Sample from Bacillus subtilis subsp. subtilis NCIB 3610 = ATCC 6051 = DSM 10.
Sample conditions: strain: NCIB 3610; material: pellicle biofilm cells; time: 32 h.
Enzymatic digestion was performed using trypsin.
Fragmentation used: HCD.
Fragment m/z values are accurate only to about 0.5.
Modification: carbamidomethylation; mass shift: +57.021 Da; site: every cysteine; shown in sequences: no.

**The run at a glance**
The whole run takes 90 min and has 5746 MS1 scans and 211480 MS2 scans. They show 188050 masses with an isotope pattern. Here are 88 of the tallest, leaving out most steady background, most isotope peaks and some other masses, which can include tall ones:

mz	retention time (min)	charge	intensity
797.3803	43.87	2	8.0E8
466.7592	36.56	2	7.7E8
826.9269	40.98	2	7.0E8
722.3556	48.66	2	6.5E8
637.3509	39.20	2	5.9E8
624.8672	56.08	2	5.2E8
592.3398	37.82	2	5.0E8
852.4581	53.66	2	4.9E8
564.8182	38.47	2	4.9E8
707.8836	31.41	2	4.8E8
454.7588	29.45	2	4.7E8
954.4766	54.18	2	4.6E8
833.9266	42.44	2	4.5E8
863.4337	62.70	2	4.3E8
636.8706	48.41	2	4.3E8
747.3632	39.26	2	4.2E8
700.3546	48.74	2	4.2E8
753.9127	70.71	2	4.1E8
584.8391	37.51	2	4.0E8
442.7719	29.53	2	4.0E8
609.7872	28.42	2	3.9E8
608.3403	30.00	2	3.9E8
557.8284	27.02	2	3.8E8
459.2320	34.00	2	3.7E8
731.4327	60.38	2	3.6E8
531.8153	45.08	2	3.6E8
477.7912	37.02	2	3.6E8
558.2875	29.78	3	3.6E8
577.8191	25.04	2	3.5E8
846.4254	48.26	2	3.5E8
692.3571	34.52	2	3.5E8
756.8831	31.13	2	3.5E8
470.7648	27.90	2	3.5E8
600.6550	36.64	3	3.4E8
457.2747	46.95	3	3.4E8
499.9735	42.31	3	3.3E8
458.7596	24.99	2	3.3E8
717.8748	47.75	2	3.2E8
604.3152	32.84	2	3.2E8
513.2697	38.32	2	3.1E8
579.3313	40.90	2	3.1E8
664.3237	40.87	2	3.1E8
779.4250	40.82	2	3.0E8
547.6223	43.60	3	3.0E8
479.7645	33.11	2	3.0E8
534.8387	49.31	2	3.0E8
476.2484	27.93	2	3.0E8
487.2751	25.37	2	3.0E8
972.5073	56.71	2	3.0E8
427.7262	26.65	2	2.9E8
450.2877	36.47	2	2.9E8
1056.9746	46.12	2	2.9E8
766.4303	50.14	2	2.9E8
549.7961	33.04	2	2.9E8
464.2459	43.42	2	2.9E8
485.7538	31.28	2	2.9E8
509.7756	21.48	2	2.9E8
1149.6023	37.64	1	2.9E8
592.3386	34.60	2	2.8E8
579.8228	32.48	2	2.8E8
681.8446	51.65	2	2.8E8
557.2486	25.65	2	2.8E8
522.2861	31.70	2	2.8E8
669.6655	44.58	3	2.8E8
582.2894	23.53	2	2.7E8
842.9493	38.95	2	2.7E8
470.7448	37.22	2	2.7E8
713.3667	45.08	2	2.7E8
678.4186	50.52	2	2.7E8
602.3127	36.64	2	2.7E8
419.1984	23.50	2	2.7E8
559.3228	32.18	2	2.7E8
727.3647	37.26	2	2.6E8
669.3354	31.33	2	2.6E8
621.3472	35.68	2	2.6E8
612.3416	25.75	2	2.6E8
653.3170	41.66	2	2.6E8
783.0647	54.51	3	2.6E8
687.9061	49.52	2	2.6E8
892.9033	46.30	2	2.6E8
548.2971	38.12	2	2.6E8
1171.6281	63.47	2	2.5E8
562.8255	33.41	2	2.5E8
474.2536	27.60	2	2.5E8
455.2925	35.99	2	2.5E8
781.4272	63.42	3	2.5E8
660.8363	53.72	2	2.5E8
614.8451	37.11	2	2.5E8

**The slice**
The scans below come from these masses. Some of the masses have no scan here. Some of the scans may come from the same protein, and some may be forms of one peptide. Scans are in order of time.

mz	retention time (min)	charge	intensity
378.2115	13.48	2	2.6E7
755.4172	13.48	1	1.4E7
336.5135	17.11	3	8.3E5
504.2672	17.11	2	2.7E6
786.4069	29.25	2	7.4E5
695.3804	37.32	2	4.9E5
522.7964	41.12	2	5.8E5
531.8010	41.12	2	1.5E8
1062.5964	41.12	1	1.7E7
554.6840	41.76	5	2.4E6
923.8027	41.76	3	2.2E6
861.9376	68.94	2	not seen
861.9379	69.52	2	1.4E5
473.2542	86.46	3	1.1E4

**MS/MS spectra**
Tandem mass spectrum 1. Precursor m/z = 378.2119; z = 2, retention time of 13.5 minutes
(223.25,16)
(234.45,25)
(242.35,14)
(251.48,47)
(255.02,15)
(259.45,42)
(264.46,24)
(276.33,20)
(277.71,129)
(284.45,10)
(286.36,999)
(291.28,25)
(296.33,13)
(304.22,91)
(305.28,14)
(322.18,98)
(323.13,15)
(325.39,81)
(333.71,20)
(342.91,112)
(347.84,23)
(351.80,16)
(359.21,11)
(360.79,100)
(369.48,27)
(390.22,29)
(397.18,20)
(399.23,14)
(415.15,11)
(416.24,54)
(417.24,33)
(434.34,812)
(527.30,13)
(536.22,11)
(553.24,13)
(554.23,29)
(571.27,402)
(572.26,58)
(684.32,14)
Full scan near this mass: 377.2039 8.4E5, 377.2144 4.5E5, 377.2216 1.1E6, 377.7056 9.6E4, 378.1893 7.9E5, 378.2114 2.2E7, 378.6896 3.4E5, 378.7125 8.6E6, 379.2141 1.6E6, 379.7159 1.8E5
Candidate peptides:
  ALHGTTR | confident, 99%
Fragment ions:
m/z 276.33: y2
m/z 286.36: y5 2+
m/z 304.22: b3-H2O
m/z 322.18: b3
m/z 342.91: y6 2+
m/z 369.48: precursor-H2O 2+
m/z 416.24: y4-H2O
m/z 434.34: y4
m/z 554.23: y5-NH3
m/z 571.27: y5
m/z 572.26: y5 13C

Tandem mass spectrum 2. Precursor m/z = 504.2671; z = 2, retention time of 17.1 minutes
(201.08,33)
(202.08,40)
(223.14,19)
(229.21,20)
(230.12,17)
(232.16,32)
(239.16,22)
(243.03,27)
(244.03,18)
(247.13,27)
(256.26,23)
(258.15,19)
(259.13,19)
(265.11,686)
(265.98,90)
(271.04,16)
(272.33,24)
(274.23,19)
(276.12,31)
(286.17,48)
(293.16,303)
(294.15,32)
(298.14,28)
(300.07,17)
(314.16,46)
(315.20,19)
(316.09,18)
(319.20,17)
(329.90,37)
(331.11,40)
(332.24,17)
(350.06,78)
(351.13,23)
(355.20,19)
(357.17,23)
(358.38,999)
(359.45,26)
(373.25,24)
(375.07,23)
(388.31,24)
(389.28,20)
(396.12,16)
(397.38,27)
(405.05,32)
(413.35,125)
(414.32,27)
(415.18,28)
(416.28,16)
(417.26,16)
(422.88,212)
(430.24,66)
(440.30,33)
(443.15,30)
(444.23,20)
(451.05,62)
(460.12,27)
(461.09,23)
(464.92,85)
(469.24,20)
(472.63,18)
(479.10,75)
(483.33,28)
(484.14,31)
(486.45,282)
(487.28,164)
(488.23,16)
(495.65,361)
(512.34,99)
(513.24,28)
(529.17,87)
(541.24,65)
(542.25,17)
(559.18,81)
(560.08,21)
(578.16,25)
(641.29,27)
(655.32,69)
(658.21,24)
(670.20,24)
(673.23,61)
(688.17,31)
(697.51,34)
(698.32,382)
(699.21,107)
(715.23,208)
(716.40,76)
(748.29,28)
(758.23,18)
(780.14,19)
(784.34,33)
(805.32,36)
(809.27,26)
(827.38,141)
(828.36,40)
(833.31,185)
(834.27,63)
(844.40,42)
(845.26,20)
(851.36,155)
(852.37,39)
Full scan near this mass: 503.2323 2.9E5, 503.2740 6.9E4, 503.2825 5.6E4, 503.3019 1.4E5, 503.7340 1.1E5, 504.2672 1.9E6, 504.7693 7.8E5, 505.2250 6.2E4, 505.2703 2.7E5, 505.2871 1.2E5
Candidate peptides:
  YEGEVVRR | confident, 99%
Fragment ions:
m/z 265.11: a2 or y4 2+
m/z 293.16: b2
m/z 314.16: y2-NH3
m/z 331.11: y2
m/z 350.06: b3
m/z 351.13: b3 13C
m/z 358.38: y6 2+
m/z 422.88: y7 2+
m/z 430.24: y3
m/z 479.10: b4
m/z 495.65: precursor-H2O 2+
m/z 512.34: y4-NH3
m/z 513.24: y4-NH3 13C
m/z 529.17: y4
m/z 578.16: b5
m/z 641.29: y5-NH3
m/z 698.32: y6-NH3
m/z 699.21: y6-NH3 13C
m/z 715.23: y6
m/z 716.40: y6 13C
m/z 827.38: y7-NH3
m/z 828.36: y7-NH3 13C
m/z 833.31: b7
m/z 834.27: b7 13C
m/z 844.40: y7
m/z 845.26: y7 13C

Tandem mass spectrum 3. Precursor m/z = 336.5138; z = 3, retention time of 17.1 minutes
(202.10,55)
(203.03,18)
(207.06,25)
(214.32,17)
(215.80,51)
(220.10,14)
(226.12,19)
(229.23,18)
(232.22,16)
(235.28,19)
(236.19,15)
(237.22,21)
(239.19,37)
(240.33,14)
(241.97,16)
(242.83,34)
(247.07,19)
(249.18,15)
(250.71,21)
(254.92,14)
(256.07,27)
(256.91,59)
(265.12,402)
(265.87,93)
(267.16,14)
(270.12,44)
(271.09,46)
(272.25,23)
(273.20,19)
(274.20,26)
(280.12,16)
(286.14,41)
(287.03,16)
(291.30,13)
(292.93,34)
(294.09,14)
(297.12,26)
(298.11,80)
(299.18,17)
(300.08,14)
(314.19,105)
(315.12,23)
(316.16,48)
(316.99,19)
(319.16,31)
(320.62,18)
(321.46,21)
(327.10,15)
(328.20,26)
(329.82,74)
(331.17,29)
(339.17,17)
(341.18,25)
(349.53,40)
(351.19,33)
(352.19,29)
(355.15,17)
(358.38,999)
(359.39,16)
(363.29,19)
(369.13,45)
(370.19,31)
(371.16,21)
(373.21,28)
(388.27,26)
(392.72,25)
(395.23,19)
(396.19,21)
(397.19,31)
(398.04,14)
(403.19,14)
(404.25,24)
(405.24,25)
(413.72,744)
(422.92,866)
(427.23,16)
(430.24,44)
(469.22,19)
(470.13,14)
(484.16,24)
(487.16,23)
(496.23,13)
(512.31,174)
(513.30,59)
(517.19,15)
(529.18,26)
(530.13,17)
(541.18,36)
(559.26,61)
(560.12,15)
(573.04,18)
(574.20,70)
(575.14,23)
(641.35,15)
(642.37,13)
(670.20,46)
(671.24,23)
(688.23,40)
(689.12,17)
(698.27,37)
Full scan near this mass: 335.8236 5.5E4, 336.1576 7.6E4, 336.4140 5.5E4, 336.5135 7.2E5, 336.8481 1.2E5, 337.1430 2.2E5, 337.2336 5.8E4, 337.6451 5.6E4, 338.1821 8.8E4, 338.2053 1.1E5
The same neutral mass as scan 2, at another charge and at about the same time. Recurring here: scan 2's y2, y3, y6 2+ and y7 2+.
Candidate peptides:
  YEGEVVRR | confident, 99%
Fragment ions:
m/z 265.12: a2 or y4 2+
m/z 314.19: y2-NH3
m/z 331.17: y2
m/z 358.38: y6 2+
m/z 413.72: y7-H2O 2+
m/z 422.92: y7 2+
m/z 430.24: y3
m/z 512.31: y4-NH3
m/z 513.30: y4-NH3 13C

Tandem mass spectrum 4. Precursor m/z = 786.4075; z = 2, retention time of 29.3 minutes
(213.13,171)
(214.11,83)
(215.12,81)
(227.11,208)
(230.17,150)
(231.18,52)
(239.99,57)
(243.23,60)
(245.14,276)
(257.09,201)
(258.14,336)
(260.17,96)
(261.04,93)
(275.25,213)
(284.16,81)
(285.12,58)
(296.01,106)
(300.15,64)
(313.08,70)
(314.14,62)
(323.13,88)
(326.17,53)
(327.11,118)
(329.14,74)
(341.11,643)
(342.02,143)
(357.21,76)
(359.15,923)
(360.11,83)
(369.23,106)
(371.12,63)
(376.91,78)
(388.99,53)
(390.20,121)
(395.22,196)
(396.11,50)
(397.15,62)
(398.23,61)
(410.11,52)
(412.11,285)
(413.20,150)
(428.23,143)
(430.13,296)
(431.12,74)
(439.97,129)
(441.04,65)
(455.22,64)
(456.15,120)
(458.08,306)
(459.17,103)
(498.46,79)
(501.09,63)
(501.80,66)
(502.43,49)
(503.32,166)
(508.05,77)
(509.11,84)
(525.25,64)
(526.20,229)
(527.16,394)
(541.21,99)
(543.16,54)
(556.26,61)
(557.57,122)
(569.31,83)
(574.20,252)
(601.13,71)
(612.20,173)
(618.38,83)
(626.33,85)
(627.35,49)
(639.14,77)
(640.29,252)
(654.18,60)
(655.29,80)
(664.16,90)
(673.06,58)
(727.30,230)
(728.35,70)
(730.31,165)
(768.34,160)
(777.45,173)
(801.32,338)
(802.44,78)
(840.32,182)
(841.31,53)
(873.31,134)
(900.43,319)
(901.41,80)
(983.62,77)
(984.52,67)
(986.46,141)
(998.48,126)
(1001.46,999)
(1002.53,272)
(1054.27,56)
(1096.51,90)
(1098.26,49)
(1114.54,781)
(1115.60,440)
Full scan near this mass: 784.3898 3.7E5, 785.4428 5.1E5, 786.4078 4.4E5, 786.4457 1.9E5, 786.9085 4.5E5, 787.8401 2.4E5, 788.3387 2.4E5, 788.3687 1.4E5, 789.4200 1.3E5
Candidate peptides:
  EDNVLTVARPSDQK | confident, 99%
Fragment ions:
m/z 245.14: b2
m/z 257.09: y2-H2O
m/z 341.11: b3-H2O
m/z 359.15: b3
m/z 360.11: b3 13C
m/z 390.20: y3
m/z 430.13: a4
m/z 458.08: b4
m/z 543.16: a5
m/z 556.26: y5-H2O
m/z 574.20: y5
m/z 654.18: b6-H2O
m/z 655.29: b6-NH3 or y12-H2O 2+
m/z 730.31: y6
m/z 777.45: precursor-H2O 2+
m/z 801.32: y7
m/z 802.44: y7 13C
m/z 900.43: y8
m/z 901.41: y8 13C
m/z 998.48: b9
m/z 1001.46: y9
m/z 1002.53: y9 13C
m/z 1096.51: y10-H2O
m/z 1114.54: y10
m/z 1115.60: y10 13C

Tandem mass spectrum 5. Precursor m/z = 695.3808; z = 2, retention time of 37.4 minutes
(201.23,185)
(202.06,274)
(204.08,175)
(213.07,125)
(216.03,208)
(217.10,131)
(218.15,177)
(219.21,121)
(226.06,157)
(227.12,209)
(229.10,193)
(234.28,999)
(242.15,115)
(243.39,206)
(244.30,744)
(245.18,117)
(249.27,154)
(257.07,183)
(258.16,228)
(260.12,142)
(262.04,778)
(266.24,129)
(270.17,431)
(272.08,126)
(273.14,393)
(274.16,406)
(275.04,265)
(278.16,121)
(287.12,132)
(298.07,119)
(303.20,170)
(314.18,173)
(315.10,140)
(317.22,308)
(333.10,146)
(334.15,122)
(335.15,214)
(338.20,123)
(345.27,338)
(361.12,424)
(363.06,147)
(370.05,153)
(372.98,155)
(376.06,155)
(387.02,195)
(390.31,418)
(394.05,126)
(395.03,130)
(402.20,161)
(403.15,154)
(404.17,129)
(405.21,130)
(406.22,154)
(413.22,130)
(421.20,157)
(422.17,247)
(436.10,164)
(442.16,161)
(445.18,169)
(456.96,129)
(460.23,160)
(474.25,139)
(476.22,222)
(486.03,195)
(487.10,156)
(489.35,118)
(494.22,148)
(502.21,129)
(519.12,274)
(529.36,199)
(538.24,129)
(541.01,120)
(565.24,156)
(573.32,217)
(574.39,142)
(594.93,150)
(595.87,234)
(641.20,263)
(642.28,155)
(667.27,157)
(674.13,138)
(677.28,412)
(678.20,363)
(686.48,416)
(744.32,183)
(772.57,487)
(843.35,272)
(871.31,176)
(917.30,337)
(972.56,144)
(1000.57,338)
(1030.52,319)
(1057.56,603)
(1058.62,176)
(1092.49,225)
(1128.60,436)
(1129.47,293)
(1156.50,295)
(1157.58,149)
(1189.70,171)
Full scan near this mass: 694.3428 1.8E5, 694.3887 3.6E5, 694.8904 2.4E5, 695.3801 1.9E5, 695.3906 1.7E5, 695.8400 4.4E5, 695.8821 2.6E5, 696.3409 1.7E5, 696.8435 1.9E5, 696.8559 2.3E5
Candidate peptides:
  RSLLGNMVEGVSK | fairly confident, 90%
Fragment ions:
m/z 226.06: b2-H2O
m/z 227.12: b2-NH3
m/z 234.28: y2
m/z 244.30: b2
m/z 333.10: y3
m/z 390.31: y4
m/z 686.48: precursor-H2O 2+
m/z 772.57: b7
m/z 1000.57: b9
m/z 1057.56: b10
m/z 1058.62: b10 13C

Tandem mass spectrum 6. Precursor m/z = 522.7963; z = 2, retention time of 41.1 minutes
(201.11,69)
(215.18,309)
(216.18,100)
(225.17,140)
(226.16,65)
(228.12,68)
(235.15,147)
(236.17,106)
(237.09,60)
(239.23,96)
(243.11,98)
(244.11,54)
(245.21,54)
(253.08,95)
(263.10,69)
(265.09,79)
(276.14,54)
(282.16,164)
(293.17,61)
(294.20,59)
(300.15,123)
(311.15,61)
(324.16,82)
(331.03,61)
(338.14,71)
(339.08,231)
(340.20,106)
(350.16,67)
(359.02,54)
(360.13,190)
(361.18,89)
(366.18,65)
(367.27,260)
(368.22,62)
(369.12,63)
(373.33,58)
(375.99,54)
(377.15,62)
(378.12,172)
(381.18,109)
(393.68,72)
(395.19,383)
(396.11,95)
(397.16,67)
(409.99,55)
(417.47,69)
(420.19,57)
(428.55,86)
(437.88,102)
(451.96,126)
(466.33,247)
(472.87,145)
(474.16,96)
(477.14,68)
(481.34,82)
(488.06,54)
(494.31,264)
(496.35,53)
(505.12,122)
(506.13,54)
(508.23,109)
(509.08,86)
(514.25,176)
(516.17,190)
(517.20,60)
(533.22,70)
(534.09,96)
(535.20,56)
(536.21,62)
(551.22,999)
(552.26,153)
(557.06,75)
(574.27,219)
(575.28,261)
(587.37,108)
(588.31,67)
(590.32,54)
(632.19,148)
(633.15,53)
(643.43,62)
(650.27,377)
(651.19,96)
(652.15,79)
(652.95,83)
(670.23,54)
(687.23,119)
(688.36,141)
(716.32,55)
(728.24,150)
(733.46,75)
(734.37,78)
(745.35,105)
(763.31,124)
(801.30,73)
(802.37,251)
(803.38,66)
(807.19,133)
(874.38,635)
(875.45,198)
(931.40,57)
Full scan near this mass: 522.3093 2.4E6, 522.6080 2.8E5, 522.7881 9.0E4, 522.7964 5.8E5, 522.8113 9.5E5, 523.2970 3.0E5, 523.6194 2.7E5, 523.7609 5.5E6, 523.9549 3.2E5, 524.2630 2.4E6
Candidate peptides:
  GLE(-h2o)LVGVGYR | fairly confident, 85%
Fragment ions:
m/z 282.16: b3
m/z 338.14: y2
m/z 367.27: a4
m/z 378.12: y3-NH3 or b4-NH3
m/z 395.19: y3 or b4
m/z 437.88: y8 2+
m/z 494.31: y4 or b5
m/z 551.22: y5
m/z 552.26: y5 13C
m/z 650.27: y6
m/z 651.19: y6 13C
m/z 763.31: y7
m/z 874.38: y8
m/z 875.45: y8 13C

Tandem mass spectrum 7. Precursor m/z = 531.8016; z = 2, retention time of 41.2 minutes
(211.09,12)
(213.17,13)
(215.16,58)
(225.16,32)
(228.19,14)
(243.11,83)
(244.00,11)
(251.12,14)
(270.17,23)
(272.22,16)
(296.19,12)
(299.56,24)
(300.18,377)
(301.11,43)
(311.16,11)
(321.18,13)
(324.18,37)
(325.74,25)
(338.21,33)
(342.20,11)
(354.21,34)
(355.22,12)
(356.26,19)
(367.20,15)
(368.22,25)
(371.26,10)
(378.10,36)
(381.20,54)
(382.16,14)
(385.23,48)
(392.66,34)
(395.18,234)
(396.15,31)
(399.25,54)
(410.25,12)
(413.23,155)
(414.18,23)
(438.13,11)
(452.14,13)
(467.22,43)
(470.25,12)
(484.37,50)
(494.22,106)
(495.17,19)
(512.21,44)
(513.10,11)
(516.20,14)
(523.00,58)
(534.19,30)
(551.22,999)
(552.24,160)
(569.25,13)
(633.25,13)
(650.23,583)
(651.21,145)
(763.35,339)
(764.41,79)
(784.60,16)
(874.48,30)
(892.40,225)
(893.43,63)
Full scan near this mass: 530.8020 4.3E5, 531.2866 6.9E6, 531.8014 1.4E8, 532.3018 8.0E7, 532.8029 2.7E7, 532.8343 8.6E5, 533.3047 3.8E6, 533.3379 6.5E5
Compared with scan 6, the neutral mass is about 18.01 Da heavier. The peaks in common include that scan's y2, y5, y6 and y7. Moved by the same mass: scan 6's b3 to 300.18, y8 to 892.40.
Candidate peptides:
  GLELVGVGYR | confident, 99%
Fragment ions:
m/z 300.18: b3
m/z 325.74: y6 2+
m/z 338.21: y2
m/z 378.10: y3-NH3
m/z 385.23: a4
m/z 395.18: y3 or b4-H2O
m/z 413.23: b4
m/z 414.18: b4 13C
m/z 494.22: y4
m/z 495.17: y4 13C
m/z 512.21: b5
m/z 513.10: b5 13C
m/z 534.19: y5-NH3
m/z 551.22: y5
m/z 552.24: y5 13C
m/z 650.23: y6
m/z 651.21: y6 13C
m/z 763.35: y7
m/z 764.41: y7 13C
m/z 874.48: y8-H2O
m/z 892.40: y8
m/z 893.43: y8 13C

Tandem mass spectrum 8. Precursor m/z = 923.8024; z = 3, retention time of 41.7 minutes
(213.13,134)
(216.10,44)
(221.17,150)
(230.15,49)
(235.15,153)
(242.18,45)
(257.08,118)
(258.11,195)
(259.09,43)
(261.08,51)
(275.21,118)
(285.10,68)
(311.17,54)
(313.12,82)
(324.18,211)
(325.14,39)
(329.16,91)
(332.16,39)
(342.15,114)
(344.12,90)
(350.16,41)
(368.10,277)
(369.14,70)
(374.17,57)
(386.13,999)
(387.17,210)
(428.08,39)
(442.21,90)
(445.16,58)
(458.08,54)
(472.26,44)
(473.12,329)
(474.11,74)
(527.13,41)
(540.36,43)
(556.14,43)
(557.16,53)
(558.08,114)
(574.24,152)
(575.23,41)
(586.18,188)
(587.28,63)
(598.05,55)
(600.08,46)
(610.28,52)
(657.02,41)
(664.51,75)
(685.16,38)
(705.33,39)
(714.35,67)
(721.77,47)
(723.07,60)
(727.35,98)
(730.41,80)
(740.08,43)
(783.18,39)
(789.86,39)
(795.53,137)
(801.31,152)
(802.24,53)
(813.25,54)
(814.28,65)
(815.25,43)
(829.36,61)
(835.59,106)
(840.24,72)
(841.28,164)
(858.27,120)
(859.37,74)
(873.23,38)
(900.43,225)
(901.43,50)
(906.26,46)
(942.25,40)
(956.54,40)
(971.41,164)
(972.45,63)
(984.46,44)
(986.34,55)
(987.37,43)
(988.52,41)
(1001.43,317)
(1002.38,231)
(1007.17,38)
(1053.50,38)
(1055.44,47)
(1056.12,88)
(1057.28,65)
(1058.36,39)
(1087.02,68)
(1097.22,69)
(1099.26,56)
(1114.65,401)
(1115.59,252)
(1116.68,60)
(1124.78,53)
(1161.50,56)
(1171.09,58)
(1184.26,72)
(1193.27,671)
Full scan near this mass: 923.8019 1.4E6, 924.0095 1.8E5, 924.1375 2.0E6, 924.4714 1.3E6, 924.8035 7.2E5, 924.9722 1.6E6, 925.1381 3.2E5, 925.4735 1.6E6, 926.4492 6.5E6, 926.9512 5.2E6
Against scan 4, the neutral mass is about 1197.58 Da heavier. Recurring here: scan 4's y5, y6, y7, y8, y9 and y10.
Candidate peptides:
  TFHPDMEIKVEDNVLTVARPSDQK | confident, 99%
Fragment ions:
m/z 221.17: a2
m/z 257.08: y2-H2O
m/z 258.11: y2-NH3
m/z 275.21: y2
m/z 368.10: b3-H2O
m/z 369.14: b3-H2O 13C
m/z 386.13: b3
m/z 387.17: b3 13C
m/z 574.24: y5
m/z 575.23: y5 13C
m/z 730.41: y6
m/z 795.53: y21 3+
m/z 801.31: y7
m/z 802.24: y7 13C
m/z 841.28: y22 3+ or b7-NH3
m/z 858.27: b7
m/z 859.37: b7 13C
m/z 900.43: y8
m/z 901.43: y8 13C
m/z 956.54: y17 2+
m/z 971.41: b8
m/z 972.45: b8 13C
m/z 1001.43: y9
m/z 1002.38: y9 13C
m/z 1114.65: y10
m/z 1115.59: y10 13C

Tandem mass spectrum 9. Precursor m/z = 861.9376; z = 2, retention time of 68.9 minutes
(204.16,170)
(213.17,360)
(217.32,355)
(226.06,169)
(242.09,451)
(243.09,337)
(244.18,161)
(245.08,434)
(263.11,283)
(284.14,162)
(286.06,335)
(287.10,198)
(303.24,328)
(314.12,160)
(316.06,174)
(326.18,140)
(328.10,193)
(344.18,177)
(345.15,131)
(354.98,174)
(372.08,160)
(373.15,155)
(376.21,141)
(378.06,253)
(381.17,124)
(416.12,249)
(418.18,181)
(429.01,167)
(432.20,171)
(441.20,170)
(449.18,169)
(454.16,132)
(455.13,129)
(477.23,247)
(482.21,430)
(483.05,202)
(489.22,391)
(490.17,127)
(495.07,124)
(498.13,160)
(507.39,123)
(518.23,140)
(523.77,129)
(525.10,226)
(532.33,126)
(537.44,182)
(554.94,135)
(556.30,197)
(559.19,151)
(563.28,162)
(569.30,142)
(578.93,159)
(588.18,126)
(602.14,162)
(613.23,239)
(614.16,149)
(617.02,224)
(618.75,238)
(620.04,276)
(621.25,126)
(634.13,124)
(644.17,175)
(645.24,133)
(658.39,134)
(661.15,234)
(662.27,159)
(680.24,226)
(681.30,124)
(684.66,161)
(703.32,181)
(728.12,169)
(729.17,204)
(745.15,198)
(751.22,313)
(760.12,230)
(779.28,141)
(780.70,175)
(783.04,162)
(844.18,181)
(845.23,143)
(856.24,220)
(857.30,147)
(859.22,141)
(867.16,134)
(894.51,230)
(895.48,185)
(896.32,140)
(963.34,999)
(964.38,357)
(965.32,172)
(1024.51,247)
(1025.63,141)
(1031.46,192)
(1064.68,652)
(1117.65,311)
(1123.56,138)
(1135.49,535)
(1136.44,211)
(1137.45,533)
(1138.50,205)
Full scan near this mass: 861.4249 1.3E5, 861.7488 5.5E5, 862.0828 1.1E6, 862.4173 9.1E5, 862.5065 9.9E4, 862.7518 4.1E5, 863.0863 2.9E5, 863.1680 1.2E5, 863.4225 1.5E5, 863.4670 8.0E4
Candidate peptides:
  (ac)-MLEFETNIDGLASIK | fairly confident, 90%
Fragment ions:
m/z 242.09: y2-H2O
m/z 416.12: b3
m/z 418.18: y4
m/z 563.28: b4
m/z 588.18: y6
m/z 703.32: y7
m/z 1031.46: y10
m/z 1135.49: b9
m/z 1136.44: b9 13C

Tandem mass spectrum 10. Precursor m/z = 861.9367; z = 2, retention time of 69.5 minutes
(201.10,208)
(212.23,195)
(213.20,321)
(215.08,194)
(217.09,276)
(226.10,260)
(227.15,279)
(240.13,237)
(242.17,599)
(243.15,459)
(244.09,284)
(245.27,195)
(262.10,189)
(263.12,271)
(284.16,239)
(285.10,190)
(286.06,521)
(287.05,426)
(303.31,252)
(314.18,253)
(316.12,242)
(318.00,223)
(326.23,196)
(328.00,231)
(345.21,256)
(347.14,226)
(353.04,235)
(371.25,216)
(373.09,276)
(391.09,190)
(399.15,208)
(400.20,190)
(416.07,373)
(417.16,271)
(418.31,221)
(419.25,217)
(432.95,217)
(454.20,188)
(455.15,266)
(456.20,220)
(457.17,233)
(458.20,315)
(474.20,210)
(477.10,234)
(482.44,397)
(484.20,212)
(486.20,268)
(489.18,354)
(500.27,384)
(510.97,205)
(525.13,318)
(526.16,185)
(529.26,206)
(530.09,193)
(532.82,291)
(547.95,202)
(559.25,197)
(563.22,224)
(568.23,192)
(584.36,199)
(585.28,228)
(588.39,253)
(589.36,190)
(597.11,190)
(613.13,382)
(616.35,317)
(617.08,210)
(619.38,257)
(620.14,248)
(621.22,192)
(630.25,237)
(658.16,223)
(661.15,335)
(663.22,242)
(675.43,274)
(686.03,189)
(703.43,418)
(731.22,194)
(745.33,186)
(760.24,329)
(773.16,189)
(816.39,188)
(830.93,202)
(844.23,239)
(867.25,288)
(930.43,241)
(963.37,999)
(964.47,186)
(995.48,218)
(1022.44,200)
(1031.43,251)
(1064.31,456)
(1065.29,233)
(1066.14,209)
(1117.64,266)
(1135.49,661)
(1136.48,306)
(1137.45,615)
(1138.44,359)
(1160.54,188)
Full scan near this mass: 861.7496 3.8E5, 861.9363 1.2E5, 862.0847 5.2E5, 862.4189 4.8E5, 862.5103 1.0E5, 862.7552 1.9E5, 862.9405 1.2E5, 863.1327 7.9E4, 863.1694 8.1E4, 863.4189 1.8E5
Same precursor as scan 9. Shared peaks include that scan's b3, b4, b9, y6, y7 and y10.
Candidate peptides:
  (ac)-MLEFETNIDGLASIK | fairly confident, 90%
Fragment ions:
m/z 242.17: y2-H2O
m/z 347.14: y3
m/z 416.07: b3
m/z 563.22: b4
m/z 588.39: y6
m/z 703.43: y7
m/z 816.39: y8
m/z 930.43: y9
m/z 1031.43: y10
m/z 1135.49: b9
m/z 1136.48: b9 13C
m/z 1160.54: y11

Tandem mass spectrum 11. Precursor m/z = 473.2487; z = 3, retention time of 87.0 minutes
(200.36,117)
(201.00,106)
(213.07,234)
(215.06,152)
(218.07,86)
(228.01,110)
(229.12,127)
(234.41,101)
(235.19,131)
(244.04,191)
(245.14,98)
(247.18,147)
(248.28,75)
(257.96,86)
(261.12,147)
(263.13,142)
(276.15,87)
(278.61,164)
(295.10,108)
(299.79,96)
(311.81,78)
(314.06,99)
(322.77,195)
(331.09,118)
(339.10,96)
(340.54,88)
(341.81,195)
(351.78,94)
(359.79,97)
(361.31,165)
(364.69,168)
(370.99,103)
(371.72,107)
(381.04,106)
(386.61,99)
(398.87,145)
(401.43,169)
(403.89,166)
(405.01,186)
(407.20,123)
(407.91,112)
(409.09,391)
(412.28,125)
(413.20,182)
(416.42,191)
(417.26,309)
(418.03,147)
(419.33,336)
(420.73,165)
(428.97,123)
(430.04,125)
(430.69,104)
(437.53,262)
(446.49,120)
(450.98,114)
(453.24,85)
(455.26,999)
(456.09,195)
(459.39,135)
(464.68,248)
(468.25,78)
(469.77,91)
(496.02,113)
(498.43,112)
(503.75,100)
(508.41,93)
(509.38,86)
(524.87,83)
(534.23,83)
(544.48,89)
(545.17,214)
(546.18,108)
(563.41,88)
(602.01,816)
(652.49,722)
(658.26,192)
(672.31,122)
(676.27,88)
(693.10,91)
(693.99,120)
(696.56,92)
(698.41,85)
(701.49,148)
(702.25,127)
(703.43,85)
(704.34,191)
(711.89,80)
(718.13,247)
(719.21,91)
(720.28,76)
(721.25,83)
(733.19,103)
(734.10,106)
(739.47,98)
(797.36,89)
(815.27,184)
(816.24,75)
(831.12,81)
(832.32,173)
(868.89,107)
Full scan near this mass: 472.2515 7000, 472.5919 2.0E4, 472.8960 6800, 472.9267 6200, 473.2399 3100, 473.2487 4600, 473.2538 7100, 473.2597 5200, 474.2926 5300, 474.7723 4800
Candidate peptides: unknown

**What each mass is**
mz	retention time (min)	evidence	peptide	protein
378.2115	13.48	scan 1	ALHGTTR	rplF
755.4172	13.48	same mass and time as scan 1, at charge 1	ALHGTTR	rplF
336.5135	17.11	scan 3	YEGEVVRR	rplF
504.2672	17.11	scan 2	YEGEVVRR	rplF
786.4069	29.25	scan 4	EDNVLTVARPSDQK	rplF
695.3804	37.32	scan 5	RSLLGNMVEGVSK	rplF
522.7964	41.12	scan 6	GLE(-h2o)LVGVGYR	rplF
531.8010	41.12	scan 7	GLELVGVGYR	rplF
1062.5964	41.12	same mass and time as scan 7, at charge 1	GLELVGVGYR	rplF
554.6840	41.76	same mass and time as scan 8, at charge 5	TFHPDMEIKVEDNVLTVARPSDQK	rplF
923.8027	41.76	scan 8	TFHPDMEIKVEDNVLTVARPSDQK	rplF
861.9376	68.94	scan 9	(ac)-MLEFETNIDGLASIK	ftsZ
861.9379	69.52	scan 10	(ac)-MLEFETNIDGLASIK	ftsZ
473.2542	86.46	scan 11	unknown	-

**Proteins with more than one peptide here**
- Scans 1, 2, 3, 4, 5, 6, 7 and 8: 6 peptides of Large ribosomal subunit protein uL6 (rplF, P46898). These scans cover residues 37-60, 64-82, 87-96 and 165-172 of its 179 residues.